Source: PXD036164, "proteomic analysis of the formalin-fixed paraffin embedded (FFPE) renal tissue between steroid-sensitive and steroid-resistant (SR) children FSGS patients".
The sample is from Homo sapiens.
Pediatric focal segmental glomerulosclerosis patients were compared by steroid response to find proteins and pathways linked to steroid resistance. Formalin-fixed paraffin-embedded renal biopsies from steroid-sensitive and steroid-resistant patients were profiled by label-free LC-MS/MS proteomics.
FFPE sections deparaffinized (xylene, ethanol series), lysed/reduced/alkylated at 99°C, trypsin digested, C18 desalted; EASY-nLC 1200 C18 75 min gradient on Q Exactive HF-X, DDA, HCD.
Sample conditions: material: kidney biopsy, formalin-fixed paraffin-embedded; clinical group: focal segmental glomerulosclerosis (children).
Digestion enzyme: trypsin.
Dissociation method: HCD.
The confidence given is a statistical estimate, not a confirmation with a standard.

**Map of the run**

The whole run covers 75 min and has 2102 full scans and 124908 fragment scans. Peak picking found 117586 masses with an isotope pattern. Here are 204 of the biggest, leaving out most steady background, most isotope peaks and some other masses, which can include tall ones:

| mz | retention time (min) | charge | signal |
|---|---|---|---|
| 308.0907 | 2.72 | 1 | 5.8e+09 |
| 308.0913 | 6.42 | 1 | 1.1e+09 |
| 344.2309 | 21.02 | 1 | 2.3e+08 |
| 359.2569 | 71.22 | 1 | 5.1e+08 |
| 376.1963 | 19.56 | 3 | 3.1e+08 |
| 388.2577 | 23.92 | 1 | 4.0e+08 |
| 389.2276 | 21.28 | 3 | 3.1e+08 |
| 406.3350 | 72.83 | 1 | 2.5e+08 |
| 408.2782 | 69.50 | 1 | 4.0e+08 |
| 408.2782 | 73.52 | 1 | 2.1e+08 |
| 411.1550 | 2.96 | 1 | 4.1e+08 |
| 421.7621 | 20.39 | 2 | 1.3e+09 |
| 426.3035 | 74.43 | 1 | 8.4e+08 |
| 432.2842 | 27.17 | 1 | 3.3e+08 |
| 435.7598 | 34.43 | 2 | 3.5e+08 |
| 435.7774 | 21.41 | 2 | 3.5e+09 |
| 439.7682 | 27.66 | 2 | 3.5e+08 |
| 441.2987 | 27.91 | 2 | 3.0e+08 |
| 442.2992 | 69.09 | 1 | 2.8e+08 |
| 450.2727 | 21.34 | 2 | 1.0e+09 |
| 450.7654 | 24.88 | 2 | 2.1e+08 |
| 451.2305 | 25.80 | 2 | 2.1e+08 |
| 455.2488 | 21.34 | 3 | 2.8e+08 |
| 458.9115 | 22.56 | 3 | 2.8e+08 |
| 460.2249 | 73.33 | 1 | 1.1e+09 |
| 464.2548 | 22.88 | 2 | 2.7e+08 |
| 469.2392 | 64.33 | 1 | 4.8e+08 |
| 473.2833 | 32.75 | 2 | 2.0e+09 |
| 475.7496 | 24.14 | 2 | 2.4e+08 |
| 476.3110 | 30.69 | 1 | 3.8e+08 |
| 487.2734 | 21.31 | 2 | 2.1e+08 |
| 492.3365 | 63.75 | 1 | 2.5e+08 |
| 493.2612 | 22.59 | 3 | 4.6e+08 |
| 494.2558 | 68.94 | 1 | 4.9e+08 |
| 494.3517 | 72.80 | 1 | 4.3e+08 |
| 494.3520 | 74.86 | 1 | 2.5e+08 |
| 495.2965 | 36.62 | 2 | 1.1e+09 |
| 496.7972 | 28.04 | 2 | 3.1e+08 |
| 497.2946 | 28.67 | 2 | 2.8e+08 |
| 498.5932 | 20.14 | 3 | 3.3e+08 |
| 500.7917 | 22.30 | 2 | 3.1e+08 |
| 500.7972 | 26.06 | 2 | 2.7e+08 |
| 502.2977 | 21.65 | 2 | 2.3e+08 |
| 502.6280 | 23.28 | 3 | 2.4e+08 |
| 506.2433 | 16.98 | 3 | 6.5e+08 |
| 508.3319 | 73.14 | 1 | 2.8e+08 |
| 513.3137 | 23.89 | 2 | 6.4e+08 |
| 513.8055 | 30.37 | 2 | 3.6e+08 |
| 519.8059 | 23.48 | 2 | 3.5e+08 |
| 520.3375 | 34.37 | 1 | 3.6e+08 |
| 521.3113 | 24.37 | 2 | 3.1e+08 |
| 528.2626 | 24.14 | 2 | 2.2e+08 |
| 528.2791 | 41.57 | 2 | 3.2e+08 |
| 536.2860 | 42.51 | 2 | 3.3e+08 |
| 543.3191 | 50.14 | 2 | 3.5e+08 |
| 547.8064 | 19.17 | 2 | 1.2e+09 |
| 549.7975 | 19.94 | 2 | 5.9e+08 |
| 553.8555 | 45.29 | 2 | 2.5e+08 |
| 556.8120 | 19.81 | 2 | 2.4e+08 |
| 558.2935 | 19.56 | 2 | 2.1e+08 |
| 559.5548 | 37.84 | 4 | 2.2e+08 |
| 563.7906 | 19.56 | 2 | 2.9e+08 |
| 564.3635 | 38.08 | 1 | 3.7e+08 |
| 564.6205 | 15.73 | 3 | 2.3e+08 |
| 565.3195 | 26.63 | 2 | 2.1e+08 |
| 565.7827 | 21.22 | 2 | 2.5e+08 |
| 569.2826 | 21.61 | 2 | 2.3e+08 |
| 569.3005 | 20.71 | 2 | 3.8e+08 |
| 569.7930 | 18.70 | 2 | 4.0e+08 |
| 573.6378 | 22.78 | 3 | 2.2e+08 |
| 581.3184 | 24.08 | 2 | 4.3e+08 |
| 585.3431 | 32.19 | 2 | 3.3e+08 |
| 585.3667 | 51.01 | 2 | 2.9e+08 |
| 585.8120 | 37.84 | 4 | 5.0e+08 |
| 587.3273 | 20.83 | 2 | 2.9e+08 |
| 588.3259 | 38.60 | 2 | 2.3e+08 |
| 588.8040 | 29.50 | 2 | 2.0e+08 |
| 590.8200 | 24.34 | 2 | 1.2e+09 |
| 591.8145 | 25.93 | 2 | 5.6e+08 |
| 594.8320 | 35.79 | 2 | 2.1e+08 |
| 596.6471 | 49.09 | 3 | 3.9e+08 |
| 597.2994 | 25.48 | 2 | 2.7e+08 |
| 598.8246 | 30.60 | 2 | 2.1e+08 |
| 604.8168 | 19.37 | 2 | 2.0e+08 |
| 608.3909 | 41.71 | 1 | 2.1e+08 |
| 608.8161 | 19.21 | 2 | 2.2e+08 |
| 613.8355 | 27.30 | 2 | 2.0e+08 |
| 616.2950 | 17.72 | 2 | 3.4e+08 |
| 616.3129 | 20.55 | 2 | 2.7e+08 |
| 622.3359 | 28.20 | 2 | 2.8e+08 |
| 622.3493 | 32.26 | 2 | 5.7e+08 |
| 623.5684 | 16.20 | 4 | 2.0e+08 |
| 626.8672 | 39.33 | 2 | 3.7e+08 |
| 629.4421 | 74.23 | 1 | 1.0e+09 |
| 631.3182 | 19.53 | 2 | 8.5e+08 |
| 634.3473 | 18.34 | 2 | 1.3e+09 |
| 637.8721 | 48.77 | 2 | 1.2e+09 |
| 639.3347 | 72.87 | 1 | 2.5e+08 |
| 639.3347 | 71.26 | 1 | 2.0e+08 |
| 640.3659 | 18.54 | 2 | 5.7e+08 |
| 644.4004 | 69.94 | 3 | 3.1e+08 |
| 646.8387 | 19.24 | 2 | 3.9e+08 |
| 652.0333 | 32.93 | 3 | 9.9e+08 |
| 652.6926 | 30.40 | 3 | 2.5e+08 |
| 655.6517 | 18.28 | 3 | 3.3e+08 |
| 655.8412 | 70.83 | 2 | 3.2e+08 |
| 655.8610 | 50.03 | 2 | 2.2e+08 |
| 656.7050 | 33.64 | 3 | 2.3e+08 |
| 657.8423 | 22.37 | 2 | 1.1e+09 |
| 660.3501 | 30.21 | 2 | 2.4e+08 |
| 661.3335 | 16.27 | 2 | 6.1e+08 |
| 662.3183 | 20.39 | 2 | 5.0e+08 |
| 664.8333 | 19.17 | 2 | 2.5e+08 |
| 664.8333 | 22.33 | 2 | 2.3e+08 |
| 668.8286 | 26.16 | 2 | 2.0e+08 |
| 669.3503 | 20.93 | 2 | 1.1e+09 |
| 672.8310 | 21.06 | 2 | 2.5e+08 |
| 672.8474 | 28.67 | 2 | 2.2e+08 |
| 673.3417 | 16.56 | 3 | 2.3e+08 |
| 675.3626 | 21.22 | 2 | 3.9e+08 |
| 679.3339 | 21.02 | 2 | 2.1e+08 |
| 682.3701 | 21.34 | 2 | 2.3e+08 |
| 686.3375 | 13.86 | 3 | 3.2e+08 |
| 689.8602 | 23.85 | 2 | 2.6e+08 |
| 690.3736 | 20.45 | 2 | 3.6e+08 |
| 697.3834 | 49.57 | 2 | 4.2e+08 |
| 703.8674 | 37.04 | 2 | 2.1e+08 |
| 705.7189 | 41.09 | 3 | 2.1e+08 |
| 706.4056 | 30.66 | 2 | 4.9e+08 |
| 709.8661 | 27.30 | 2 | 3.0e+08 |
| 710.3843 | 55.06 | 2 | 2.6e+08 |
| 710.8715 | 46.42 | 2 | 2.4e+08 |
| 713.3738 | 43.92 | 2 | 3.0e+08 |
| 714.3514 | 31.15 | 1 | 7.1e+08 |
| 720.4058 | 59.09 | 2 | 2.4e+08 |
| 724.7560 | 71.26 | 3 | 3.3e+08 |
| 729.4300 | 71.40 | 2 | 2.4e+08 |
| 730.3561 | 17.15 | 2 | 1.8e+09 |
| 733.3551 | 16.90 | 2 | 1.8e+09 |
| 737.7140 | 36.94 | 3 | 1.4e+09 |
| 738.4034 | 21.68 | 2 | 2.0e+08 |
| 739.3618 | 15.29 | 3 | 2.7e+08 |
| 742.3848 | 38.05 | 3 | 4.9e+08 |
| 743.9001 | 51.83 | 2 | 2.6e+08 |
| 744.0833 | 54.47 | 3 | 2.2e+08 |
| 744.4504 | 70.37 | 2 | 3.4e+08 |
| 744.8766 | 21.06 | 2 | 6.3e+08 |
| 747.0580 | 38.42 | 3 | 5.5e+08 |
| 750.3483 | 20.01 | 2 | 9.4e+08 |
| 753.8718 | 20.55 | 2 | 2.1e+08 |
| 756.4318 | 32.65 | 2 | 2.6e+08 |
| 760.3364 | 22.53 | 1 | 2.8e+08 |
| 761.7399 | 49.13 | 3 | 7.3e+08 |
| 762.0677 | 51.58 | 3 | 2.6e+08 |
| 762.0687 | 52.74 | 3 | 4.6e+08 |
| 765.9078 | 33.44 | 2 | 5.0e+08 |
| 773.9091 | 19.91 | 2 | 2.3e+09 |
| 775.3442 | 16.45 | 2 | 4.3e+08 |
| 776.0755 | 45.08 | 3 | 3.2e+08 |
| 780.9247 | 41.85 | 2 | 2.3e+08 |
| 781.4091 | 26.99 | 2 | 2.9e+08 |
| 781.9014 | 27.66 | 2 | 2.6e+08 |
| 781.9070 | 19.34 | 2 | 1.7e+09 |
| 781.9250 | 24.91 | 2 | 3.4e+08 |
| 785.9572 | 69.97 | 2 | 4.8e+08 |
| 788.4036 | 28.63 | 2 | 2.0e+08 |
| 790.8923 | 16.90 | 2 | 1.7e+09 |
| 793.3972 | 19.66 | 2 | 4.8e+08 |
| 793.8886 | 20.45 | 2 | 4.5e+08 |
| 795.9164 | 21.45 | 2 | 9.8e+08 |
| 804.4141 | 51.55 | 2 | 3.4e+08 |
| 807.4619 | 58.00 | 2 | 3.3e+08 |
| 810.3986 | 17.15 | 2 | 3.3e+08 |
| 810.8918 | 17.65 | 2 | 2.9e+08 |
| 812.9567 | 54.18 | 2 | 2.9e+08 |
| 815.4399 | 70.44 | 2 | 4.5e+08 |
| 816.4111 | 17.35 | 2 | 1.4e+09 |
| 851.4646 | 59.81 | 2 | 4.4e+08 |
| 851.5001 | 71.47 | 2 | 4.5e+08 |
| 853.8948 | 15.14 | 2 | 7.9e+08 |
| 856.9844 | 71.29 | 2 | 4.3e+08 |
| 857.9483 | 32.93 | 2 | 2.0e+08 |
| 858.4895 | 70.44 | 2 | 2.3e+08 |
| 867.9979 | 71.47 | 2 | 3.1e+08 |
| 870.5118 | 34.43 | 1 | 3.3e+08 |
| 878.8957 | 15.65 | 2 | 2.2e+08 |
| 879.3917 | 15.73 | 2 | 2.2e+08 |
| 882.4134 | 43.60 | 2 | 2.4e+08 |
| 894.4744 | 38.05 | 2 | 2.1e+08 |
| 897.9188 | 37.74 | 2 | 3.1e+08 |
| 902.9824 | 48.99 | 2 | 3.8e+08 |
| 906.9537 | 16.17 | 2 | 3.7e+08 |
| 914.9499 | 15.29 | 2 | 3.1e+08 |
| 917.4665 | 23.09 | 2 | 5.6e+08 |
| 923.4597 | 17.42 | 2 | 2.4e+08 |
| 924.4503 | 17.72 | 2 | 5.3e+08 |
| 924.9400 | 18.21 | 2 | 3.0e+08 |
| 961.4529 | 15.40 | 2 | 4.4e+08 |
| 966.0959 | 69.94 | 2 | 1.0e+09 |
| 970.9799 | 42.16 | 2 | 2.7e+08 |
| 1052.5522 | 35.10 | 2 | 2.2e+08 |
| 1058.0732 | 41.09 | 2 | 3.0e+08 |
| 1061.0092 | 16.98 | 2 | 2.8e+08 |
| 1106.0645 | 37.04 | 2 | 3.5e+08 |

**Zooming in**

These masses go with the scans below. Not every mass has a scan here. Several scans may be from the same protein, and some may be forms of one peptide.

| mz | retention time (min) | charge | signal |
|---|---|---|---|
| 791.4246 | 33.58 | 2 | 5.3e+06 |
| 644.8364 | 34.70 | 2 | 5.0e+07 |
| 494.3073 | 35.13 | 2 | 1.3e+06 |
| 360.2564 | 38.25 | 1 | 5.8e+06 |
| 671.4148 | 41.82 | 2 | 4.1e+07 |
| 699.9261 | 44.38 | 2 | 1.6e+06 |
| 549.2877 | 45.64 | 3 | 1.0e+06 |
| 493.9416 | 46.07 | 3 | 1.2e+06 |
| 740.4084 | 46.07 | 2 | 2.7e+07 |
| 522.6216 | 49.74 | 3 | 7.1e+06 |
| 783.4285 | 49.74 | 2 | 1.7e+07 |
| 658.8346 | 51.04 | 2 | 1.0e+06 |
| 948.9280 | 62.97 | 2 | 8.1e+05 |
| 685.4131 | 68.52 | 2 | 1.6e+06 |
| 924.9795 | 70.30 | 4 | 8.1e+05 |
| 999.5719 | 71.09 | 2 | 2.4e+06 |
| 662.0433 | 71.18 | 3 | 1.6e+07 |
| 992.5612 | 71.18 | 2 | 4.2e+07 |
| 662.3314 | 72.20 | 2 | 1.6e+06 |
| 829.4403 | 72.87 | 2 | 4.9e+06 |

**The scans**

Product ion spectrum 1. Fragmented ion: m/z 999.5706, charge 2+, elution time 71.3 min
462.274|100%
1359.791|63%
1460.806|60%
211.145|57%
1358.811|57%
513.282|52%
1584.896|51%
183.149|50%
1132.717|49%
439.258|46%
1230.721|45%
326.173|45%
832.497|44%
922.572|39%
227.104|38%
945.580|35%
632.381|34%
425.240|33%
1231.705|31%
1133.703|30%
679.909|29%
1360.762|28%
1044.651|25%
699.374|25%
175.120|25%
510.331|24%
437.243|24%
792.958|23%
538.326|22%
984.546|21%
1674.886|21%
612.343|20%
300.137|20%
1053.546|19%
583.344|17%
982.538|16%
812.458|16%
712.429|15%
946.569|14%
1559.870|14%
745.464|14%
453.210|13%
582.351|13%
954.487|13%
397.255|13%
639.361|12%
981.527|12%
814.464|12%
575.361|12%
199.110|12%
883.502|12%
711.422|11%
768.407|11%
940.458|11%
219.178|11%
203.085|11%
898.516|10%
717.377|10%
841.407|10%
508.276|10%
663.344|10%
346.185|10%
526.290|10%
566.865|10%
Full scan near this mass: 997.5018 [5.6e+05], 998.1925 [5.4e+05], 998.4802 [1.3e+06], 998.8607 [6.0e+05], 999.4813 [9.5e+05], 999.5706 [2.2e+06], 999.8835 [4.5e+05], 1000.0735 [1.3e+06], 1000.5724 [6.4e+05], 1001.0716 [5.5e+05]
Peaks accounted for: no ion series assigned
Assignment: no confident match

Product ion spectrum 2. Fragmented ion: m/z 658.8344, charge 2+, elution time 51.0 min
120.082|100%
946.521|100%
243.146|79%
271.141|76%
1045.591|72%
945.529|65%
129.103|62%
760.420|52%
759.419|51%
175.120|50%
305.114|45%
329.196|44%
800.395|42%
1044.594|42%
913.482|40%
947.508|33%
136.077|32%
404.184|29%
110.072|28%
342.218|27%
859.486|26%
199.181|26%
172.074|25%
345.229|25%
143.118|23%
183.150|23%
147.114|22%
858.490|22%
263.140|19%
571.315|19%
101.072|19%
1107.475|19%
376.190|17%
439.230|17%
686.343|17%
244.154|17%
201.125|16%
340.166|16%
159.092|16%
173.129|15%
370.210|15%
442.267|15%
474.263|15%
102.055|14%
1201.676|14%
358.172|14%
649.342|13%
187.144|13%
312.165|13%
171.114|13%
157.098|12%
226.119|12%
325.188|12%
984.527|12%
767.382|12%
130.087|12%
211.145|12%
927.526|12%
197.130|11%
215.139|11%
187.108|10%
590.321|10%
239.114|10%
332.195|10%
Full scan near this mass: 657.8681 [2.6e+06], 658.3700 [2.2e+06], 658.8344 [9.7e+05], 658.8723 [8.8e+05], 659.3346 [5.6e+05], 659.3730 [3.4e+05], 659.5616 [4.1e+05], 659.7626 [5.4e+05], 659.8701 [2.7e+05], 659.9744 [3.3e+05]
Peaks accounted for:
175.12: y(1)
329.20: y(3)
571.32: y(5)
686.34: y(6)
800.40: y(7)
913.48: y(8)
305.11: b(2)
404.18: b(3)
312.17: y(3)-NH3
376.19: a(3)
102.06: imm. E
120.08: imm. F
Assignment: (+27.99)-EFVLNDELPGR 85%
From: Flavin-containing monooxygenase 1 (FMO1, Q01740)

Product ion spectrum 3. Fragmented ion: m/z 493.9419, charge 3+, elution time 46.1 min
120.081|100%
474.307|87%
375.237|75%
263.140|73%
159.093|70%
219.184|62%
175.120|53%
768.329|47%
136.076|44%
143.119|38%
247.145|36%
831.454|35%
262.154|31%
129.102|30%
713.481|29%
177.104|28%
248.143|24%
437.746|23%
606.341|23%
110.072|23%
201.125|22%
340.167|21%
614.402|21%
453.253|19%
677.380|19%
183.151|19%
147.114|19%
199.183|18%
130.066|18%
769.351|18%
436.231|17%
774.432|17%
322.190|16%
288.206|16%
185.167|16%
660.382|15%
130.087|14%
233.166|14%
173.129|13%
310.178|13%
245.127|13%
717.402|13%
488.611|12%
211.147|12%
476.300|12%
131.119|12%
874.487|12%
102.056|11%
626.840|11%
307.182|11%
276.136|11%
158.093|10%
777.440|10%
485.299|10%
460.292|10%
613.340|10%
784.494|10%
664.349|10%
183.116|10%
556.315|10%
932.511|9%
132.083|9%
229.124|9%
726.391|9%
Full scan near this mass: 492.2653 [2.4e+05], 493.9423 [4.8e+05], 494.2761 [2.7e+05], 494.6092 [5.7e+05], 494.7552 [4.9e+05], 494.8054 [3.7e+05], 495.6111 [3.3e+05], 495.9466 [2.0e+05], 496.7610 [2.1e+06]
Peaks accounted for:
175.12: y(1)
262.15: y(2)
375.24: y(3)
474.31: y(4)
660.38: y(5)
717.40: y(6)
774.43: y(7)
831.45: y(8)
932.51: y(9)
247.15: b(2)
158.09: y(1)-NH3
245.13: y(2)-NH3
120.08: imm. F
159.09: imm. W
Assignment: VFLSTTGGGWVISR 99%
From: Flavin-containing monooxygenase 1 (FMO1, Q01740)

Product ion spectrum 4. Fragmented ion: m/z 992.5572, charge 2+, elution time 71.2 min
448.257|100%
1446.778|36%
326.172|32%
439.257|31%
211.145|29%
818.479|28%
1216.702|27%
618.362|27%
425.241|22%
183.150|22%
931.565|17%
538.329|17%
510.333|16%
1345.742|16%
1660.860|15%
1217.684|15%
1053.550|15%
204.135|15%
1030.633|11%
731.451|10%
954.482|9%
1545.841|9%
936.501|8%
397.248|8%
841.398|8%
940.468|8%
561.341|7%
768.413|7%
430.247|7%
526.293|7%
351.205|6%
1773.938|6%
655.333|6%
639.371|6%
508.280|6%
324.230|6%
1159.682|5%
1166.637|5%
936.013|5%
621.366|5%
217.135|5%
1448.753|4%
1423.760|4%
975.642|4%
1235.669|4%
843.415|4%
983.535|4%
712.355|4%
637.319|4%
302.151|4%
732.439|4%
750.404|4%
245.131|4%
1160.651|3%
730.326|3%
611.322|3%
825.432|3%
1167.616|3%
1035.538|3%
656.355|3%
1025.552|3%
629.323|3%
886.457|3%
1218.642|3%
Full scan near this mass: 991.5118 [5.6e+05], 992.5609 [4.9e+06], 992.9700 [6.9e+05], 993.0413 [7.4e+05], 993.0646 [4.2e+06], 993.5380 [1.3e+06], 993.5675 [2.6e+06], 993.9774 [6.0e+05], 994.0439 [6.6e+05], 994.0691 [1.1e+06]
Peaks accounted for:
204.14: y(2)
351.21: y(3)
448.26: y(4)
561.34: y(5)
618.36: y(6)
731.45: y(7)
818.48: y(8)
931.57: y(9)
1030.63: y(10)
1159.68: y(11)
1216.70: y(12)
1345.74: y(13)
1446.78: y(14)
1545.84: y(15)
936.01: y(18)++
211.15: b(2)
324.23: b(3)
439.26: b(4)
538.33: b(5)
639.37: b(6)
768.41: b(7)
825.43: b(8)
954.48: b(9)
1053.55: b(10)
1166.64: b(11)
1423.76: b(14)
430.25: y(4)-H2O
621.37: b(6)-H2O
750.40: b(7)-H2O
1035.54: b(10)-H2O
1235.67: b(12)-H2O
183.15: a(2)
510.33: a(5)
1025.55: a(10)
217.14: internal-PF-CO
245.13: internal-PF
302.15: internal-PFG
326.17: internal-PID
425.24: internal-PIDV
526.29: internal-PIDVT
655.33: internal-PIDVTE
Assignment: LPIDVTEGEVISLGLPFGK 90%
From: Polypyrimidine tract-binding protein 1 (PTBP1, P26599)

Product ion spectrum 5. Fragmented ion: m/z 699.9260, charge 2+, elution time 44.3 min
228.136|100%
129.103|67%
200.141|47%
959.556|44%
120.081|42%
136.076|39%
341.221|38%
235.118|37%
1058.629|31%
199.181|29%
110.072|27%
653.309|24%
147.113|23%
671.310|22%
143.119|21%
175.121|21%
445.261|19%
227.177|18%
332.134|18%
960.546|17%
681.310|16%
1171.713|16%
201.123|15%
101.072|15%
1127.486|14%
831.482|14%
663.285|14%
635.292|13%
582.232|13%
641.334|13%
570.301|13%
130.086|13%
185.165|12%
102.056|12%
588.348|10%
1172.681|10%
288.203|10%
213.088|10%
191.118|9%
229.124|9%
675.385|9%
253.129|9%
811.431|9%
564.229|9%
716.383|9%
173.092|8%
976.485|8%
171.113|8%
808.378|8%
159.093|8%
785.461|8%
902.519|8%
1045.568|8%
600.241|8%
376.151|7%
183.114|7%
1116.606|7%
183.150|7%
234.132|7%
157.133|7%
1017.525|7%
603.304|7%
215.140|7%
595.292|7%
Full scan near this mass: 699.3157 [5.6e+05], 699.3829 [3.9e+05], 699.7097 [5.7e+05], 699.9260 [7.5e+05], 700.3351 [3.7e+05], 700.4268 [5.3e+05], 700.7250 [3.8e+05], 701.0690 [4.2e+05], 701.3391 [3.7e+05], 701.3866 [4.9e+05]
Peaks accounted for:
147.11: y(1)
959.56: y(11)
1058.63: y(12)
1171.71: y(13)
228.14: b(2)
341.22: b(3)
130.09: y(1)-NH3
129.10: a(1)
200.14: a(2)
Assignment: (+57.02)-VAIVGAGVSGLASIK 35%
From: Flavin-containing monooxygenase 1 (FMO1, Q01740), if the peptide is right

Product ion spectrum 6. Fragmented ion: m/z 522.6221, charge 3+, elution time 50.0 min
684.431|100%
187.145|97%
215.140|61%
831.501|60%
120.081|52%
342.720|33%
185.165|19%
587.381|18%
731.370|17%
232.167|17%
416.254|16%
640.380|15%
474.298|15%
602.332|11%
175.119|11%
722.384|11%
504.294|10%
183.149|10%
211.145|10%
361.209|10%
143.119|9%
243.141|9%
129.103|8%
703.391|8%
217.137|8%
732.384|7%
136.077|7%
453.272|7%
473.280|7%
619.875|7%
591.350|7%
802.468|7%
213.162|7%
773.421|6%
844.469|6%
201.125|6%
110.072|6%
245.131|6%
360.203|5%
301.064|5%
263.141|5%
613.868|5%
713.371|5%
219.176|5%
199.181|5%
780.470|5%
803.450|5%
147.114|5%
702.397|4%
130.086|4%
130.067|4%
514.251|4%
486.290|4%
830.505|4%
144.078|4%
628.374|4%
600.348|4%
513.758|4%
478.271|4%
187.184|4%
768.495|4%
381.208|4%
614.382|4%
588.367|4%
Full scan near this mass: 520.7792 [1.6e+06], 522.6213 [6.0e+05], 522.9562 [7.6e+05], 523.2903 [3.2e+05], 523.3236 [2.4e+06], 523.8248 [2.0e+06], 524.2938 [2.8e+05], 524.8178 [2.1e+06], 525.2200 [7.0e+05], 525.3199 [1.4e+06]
Peaks accounted for:
175.12: y(1)
360.20: y(3)
473.28: y(4)
602.33: y(5)
731.37: y(6)
844.47: y(7)
211.15: b(2)
591.35: b(6)
722.38: b(7)
713.37: y(6)-H2O
183.15: a(2)
Assignment: LPPPSVMIEEINAR 90%
From: Flavin-containing monooxygenase 1 (FMO1, Q01740)

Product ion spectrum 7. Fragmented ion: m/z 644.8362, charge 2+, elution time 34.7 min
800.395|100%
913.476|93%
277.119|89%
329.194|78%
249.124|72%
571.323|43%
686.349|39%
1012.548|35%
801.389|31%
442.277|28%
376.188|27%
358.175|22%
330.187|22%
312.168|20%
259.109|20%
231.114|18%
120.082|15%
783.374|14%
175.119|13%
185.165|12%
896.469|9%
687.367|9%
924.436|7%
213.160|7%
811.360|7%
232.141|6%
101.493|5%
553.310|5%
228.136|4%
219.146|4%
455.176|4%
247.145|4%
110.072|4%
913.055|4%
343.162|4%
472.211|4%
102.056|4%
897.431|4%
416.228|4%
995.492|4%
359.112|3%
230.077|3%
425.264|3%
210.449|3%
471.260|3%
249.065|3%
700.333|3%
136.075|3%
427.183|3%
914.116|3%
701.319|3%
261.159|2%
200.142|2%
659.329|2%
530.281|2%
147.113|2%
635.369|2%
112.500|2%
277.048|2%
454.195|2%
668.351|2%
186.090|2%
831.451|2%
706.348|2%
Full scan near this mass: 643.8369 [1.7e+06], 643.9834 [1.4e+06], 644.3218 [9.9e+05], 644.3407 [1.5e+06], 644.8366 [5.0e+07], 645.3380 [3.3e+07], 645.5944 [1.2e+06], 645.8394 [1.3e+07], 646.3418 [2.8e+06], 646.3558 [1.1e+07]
Compared with scan 2, the neutral mass is about 28.00 Da lighter. The peaks in common include scan 2's y(1), y(3), y(5), y(6), y(7) and y(8). Moved by the same mass: scan 2's b(2) to 277.12, b(3) to 376.19.
Peaks accounted for:
175.12: y(1)
232.14: y(2)
329.19: y(3)
442.28: y(4)
571.32: y(5)
686.35: y(6)
800.40: y(7)
913.48: y(8)
1012.55: y(9)
277.12: b(2)
376.19: b(3)
312.17: y(3)-NH3
553.31: y(5)-H2O
259.11: b(2)-H2O
358.18: b(3)-H2O
471.26: b(4)-H2O
700.33: b(6)-H2O
701.32: b(6)-NH3
102.06: a(1)
249.12: a(2)
185.17: internal-VL-CO
213.16: internal-VL
228.14: internal-LN
230.08: internal-ND
247.15: internal-FV
343.16: internal-LND
120.08: imm. F
Assignment: EFVLNDELPGR 99%
From: Flavin-containing monooxygenase 1 (FMO1, Q01740)

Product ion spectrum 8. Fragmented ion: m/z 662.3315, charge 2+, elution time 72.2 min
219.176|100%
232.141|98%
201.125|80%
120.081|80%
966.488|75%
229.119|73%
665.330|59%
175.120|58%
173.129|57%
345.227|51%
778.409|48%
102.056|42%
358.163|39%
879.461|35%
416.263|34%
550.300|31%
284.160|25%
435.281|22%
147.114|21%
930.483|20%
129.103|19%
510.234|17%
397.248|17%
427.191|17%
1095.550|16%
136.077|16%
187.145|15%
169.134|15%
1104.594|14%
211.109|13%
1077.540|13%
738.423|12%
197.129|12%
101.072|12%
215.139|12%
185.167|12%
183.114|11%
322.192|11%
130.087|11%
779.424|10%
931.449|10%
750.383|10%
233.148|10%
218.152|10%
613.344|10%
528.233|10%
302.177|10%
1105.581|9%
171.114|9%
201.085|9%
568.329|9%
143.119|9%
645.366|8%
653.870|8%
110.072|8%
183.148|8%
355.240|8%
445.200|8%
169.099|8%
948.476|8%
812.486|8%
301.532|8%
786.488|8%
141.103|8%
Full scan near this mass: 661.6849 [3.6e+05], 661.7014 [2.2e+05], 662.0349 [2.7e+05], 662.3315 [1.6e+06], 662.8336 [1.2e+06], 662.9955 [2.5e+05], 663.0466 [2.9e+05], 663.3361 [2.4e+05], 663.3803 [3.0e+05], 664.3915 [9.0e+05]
Peaks accounted for:
175.12: y(1)
322.19: y(2)
550.30: y(4)
665.33: y(5)
778.41: y(6)
879.46: y(7)
966.49: y(8)
1095.55: y(9)
229.12: b(2)
358.16: b(3)
445.20: b(4)
948.48: y(8)-H2O
1077.54: y(9)-H2O
211.11: b(2)-H2O
528.23: b(5)-H2O
201.13: a(2)
187.15: internal-TL-CO
197.13: internal-TL-H2O
215.14: internal-TL
102.06: imm. E
120.08: imm. F
Assignment: (+27.99)-SIESTLDDLFR 85%
From: Agrin (AGRN, O00468)

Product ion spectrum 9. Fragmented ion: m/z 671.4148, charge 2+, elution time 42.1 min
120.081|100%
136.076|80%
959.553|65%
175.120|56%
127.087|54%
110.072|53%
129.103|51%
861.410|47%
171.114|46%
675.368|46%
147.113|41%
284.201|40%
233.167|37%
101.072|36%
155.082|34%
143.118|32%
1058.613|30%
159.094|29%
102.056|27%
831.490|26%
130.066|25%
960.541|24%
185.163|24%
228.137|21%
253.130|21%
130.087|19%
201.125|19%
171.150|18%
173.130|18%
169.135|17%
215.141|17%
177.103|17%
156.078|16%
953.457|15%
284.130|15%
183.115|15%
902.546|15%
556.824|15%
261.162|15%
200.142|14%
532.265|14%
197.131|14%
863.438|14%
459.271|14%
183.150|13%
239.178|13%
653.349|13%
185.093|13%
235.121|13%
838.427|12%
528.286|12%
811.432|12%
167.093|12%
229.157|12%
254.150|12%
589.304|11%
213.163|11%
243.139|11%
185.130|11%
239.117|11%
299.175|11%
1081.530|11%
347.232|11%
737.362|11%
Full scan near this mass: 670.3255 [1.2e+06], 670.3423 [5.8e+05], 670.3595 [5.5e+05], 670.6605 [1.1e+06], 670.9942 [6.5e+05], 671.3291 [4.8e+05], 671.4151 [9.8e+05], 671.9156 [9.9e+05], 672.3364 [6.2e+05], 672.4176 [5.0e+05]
Peaks accounted for:
147.11: y(1)
347.23: y(3)
831.49: y(9)
902.55: y(10)
959.55: y(11)
1058.61: y(12)
171.11: b(2)
284.20: b(3)
129.10: y(1)-H2O
130.09: y(1)-NH3
143.12: a(2)
228.14: internal-VGA
Assignment: VAIVGAGVSGLASIK 99%
From: Flavin-containing monooxygenase 1 (FMO1, Q01740)

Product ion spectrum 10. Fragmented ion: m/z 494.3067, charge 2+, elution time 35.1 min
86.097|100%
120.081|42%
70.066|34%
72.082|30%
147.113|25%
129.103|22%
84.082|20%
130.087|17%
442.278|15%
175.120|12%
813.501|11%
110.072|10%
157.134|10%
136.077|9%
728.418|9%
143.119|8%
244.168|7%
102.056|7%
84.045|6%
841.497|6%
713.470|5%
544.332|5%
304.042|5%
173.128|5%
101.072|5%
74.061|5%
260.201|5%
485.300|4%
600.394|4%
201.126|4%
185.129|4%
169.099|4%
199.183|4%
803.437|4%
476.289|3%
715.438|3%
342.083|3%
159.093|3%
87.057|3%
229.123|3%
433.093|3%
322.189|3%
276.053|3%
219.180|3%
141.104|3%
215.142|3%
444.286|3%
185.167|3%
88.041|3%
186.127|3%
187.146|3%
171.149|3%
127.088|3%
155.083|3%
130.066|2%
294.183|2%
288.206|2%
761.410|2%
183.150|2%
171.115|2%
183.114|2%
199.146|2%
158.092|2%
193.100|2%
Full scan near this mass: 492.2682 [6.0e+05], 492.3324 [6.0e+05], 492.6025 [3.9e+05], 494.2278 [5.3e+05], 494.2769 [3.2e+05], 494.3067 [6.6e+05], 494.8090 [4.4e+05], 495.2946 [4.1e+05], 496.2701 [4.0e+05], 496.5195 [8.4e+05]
Peaks accounted for:
147.11: y(1)
260.20: y(2)
444.29: y(4)
600.39: y(5)
713.47: y(6)
544.33: b(4)
728.42: b(6)
841.50: b(7)
129.10: y(1)-H2O
130.09: y(1)-NH3
485.30: p-H2O++
183.11: internal-SI-H2O
201.13: internal-SI
70.07: imm. P
72.08: imm. V
84.08: imm. K-NH3
86.10: imm. L/I
120.08: imm. F
Assignment: (+27.99)-VFIRPSIK 90%
From: Flavin-containing monooxygenase 1 (FMO1, Q01740)

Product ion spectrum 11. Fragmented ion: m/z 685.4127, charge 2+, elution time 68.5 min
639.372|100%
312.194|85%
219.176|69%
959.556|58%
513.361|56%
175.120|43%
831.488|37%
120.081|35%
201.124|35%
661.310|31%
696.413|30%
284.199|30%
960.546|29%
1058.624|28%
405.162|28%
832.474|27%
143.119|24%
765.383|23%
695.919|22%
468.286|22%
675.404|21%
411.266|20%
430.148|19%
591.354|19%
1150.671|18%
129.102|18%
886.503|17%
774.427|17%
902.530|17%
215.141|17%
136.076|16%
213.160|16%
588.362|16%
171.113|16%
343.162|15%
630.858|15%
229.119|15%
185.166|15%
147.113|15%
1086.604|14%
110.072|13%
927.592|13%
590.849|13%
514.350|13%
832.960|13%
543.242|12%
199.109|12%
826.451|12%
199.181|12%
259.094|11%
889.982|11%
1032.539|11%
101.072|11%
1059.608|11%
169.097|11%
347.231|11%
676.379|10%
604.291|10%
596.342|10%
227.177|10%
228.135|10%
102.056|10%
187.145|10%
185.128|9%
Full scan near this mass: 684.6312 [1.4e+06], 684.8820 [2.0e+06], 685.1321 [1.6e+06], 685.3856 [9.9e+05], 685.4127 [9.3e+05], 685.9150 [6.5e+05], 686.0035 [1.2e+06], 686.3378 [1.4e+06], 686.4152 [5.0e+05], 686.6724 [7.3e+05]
Compared with scan 9, the neutral mass is about 28.00 Da heavier. The peaks in common include that scan's y(1), y(3), y(9), y(10), y(11) and y(12). Moved by the same mass: that scan's b(2) to 199.11, b(3) to 312.19.
Peaks accounted for:
147.11: y(1)
347.23: y(3)
675.40: y(7)
831.49: y(9)
902.53: y(10)
959.56: y(11)
1058.62: y(12)
199.11: b(2)
312.19: b(3)
411.27: b(4)
468.29: b(5)
596.34: b(7)
129.10: y(1)-H2O
171.11: a(2)
284.20: a(3)
228.14: internal-VGA
Assignment: (+27.99)-VAIVGAGVSGLASIK 90%
From: Flavin-containing monooxygenase 1 (FMO1, Q01740)

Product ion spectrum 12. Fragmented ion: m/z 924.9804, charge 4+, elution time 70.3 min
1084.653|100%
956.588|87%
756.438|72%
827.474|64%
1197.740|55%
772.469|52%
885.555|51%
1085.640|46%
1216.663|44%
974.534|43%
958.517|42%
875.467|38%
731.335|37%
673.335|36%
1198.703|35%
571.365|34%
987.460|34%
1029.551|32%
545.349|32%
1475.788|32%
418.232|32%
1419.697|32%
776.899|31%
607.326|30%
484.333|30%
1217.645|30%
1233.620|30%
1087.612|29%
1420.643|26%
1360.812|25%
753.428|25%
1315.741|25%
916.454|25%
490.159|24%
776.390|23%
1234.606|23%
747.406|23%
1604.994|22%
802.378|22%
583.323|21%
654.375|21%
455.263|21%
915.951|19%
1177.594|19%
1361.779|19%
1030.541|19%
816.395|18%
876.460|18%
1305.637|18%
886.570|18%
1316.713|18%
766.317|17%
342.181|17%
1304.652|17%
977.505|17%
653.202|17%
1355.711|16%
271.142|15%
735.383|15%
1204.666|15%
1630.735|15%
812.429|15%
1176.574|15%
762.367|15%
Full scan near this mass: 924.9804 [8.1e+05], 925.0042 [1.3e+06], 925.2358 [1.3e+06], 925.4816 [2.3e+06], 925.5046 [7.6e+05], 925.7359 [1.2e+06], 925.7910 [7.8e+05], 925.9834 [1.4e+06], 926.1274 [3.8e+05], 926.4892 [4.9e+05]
Peaks accounted for:
484.33: y(4)
571.37: y(5)
756.44: y(7)
827.47: y(8)
958.52: y(9)
1029.55: y(10)
1176.57: y(11)
1233.62: y(12)
1304.65: y(13)
1419.70: y(14)
271.14: b(3)
342.18: b(4)
455.26: b(5)
583.32: b(6)
753.43: b(8)
1177.59: y(25)-H2O++
Assignment: AQAALQAVNSVQSGNLALAASAAAVDAGM(+15.99)AMAGQSPVLR 90%
From: Polypyrimidine tract-binding protein 1 (PTBP1, P26599)

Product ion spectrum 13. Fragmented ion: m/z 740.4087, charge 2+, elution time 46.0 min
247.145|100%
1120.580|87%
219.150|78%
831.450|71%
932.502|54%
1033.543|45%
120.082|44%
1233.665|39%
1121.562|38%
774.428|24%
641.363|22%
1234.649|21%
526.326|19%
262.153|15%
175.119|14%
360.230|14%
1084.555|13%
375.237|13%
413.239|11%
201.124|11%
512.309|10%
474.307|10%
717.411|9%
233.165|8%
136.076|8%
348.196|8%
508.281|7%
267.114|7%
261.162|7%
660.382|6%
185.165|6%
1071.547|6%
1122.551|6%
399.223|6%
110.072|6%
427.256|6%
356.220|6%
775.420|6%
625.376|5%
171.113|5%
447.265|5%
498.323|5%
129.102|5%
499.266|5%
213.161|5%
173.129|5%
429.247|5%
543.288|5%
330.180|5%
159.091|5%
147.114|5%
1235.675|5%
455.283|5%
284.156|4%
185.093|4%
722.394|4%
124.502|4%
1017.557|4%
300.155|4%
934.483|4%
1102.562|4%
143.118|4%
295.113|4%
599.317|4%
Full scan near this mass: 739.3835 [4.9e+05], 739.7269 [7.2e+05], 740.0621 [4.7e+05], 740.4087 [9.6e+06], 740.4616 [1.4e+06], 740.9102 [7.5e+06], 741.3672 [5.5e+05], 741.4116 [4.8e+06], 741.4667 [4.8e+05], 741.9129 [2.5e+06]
The same neutral mass as scan 3, at another charge and at about the same time. Recurring here: scan 3's y(2), y(3), y(4), y(5), y(6), y(7), y(8) and y(9).
Peaks accounted for:
175.12: y(1)
262.15: y(2)
375.24: y(3)
474.31: y(4)
660.38: y(5)
717.41: y(6)
774.43: y(7)
831.45: y(8)
932.50: y(9)
1033.54: y(10)
1120.58: y(11)
1233.67: y(12)
247.15: b(2)
360.23: b(3)
447.27: b(4)
1102.56: y(11)-H2O
429.25: b(4)-H2O
219.15: a(2)
173.13: internal-LS-CO
185.17: internal-VI-CO
201.12: internal-LS
213.16: internal-VI
233.17: internal-FL-CO
261.16: internal-FL
330.18: internal-FLS-H2O
348.20: internal-FLS
120.08: imm. F
159.09: imm. W
Assignment: VFLSTTGGGWVISR 99%
From: Flavin-containing monooxygenase 1 (FMO1, Q01740)

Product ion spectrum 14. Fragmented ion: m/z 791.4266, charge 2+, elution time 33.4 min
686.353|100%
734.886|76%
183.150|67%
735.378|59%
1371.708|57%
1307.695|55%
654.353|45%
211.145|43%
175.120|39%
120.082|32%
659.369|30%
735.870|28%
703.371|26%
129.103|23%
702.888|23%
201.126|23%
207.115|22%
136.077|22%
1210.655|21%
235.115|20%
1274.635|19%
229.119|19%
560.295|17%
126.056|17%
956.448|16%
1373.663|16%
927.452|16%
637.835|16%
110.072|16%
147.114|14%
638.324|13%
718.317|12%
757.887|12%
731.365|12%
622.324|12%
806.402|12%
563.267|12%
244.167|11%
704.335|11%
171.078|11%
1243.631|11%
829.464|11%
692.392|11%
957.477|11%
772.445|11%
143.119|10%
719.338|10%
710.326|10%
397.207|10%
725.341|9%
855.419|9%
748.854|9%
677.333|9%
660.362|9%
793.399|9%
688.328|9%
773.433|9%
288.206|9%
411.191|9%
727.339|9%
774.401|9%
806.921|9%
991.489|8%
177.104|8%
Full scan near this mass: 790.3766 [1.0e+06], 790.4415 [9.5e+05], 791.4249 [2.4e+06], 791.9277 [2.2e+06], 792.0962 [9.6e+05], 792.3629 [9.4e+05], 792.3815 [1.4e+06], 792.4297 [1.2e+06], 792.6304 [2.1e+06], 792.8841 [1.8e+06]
Compared with scan 6, the neutral mass is about 15.99 Da heavier. Shared peaks include scan 6's b(2), y(1) and y(6).
Peaks accounted for:
175.12: y(1)
731.37: y(6)
991.49: y(8)
1274.64: y(11)
637.84: y(11)++
1371.71: y(12)
686.35: y(12)++
734.89: y(13)++
211.15: b(2)
1210.66: y(11)-CH4SO
1307.70: y(12)-CH4SO
654.35: y(12)-CH4SO++
677.33: y(12)-H2O++
183.15: a(2)
Assignment: LPPPSVM(+15.99)IEEINAR 90%
From: Flavin-containing monooxygenase 1 (FMO1, Q01740)
Apparently also in the isolation window: DLAPPSEPSESFQEHTVDGENQIVFTHR/4 at m/z 792.38, with b(2) 229.12, b(4) 397.21, y(4) 560.30, y(5) 659.37, y(6) 772.45

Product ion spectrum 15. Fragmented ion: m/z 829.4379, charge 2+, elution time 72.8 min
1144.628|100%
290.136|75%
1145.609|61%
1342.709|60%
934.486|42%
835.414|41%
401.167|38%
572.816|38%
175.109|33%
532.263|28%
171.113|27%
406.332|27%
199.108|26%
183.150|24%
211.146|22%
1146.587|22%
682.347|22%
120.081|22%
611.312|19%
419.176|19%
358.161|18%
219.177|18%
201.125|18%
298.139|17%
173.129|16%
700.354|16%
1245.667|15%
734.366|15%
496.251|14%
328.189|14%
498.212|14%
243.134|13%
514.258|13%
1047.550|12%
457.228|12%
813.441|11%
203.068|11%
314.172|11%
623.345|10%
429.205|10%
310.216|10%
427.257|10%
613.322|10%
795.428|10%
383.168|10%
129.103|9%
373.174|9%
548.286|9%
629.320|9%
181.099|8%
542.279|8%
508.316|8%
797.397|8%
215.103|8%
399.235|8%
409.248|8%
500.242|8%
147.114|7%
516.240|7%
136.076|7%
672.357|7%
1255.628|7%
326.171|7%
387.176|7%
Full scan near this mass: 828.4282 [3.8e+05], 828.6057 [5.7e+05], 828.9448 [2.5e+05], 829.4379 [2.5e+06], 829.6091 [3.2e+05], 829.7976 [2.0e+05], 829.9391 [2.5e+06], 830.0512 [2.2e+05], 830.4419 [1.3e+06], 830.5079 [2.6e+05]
Peaks accounted for:
548.29: y(4)
734.37: y(5)
835.41: y(6)
934.49: y(7)
1047.55: y(8)
1144.63: y(9)
572.82: y(9)++
1245.67: y(10)
623.35: y(10)++
1342.71: y(11)
203.07: b(2)
514.26: b(5)
611.31: b(6)
298.14: b(3)-H2O
310.22: internal-PIV
409.25: internal-LPTP
508.32: internal-PTPIV
532.26: internal-TWLM
Assignment: N(+0.98)SLPTPIVTWLMER 90%
From: Flavin-containing monooxygenase 1 (FMO1, Q01740)

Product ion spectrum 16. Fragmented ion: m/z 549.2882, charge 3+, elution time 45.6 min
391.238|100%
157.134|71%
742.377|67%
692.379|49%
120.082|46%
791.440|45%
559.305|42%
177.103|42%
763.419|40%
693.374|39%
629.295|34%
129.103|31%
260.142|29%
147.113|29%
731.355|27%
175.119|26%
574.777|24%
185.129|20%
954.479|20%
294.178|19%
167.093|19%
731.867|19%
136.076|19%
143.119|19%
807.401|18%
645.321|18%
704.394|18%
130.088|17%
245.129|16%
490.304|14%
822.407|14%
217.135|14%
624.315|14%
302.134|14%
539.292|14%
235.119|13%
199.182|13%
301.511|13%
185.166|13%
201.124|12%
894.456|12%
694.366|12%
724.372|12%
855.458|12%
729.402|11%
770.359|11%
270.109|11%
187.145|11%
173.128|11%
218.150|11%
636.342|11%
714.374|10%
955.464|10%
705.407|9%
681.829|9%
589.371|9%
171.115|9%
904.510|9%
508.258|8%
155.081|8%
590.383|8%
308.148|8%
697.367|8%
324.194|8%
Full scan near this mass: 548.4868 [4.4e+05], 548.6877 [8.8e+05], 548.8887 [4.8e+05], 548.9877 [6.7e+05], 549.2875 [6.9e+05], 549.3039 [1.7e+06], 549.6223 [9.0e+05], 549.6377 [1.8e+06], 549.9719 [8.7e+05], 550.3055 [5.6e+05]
Peaks accounted for:
175.12: y(1)
807.40: y(7)
574.78: y(9)++
624.32: y(10)++
681.83: y(11)++
731.36: y(12)++
185.13: b(2)
692.38: b(6)
954.48: b(8)
157.13: a(2)
120.08: imm. F
Assignment: AIVDVH(+57.02)FDPTTAFR 75%
From: Agrin (AGRN, O00468), if the peptide is right

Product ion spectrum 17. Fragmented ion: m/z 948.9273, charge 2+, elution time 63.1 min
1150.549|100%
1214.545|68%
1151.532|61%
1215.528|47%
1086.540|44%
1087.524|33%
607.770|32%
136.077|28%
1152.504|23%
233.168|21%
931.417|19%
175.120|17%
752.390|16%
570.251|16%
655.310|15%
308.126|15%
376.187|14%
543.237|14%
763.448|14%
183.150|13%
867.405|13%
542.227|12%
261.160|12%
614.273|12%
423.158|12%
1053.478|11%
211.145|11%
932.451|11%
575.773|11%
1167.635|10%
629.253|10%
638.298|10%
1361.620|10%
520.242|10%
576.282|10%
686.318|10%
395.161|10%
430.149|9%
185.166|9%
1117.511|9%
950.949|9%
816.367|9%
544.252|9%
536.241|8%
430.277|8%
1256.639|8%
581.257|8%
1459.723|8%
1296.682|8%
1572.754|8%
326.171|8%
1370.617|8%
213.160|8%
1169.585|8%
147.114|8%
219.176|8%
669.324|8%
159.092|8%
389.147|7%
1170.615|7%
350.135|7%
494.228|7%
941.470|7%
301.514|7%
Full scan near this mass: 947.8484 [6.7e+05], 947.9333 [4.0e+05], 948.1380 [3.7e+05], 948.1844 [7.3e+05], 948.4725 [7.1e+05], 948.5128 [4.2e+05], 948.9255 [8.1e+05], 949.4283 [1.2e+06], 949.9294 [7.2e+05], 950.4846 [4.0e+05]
Peaks accounted for:
175.12: y(1)
816.37: y(6)
931.42: y(7)
1214.55: y(9)
607.77: y(9)++
261.16: b(2)
376.19: b(3)
520.24: b(5)
867.41: y(7)-CH4SO
575.77: y(9)-CH4SO++
1370.62: y(11)-CH4SO
233.17: a(2)
308.13: internal-SGY
350.14: internal-FDS
136.08: imm. Y
159.09: imm. W
Assignment: IFDSGYPWDM(+15.99)VFM(+15.99)TR 99%
From: Flavin-containing monooxygenase 1 (FMO1, Q01740)

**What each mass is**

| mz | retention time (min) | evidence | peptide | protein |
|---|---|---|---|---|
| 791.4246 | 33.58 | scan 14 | LPPPSVM(+15.99)IEEINAR | FMO1 |
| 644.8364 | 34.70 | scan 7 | EFVLNDELPGR | FMO1 |
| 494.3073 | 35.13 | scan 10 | (+27.99)-VFIRPSIK | FMO1 |
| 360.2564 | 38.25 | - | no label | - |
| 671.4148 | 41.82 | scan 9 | VAIVGAGVSGLASIK | FMO1 |
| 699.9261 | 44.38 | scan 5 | (+57.02)-VAIVGAGVSGLASIK (only a guess) | FMO1, if the peptide is right |
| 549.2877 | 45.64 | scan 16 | AIVDVH(+57.02)FDPTTAFR (uncertain) | AGRN, if the peptide is right |
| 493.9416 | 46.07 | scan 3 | VFLSTTGGGWVISR | FMO1 |
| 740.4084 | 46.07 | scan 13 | VFLSTTGGGWVISR | FMO1 |
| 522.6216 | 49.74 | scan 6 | LPPPSVMIEEINAR | FMO1 |
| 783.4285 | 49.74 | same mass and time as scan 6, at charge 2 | LPPPSVMIEEINAR | FMO1 |
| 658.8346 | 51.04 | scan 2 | (+27.99)-EFVLNDELPGR | FMO1 |
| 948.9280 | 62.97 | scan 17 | IFDSGYPWDM(+15.99)VFM(+15.99)TR | FMO1 |
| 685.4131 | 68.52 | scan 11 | (+27.99)-VAIVGAGVSGLASIK | FMO1 |
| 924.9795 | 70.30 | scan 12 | AQAALQAVNSVQSGNLALAASAAAVDAGM(+15.99)AMAGQSPVLR | PTBP1 |
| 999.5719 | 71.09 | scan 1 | no label | - |
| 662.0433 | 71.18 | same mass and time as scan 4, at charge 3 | LPIDVTEGEVISLGLPFGK | PTBP1 |
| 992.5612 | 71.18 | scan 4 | LPIDVTEGEVISLGLPFGK | PTBP1 |
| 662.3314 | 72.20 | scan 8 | (+27.99)-SIESTLDDLFR | AGRN |
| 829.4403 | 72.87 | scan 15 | N(+0.98)SLPTPIVTWLMER | FMO1 |

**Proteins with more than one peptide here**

- Scans 2, 3, 6, 7, 9, 10, 11, 13, 14, 15 and 17: 7 peptides of Flavin-containing monooxygenase 1 (FMO1, Q01740). These scans cover residues 5-19, 210-238, 245-258, 281-291, 297-304 and 399-412 of its 532 residues. Scan 5 may belong here too.
- Scans 4 and 12: 2 peptides of Polypyrimidine tract-binding protein 1 (PTBP1, P26599). These scans cover residues 66-84 and 147-185 of its 557 residues.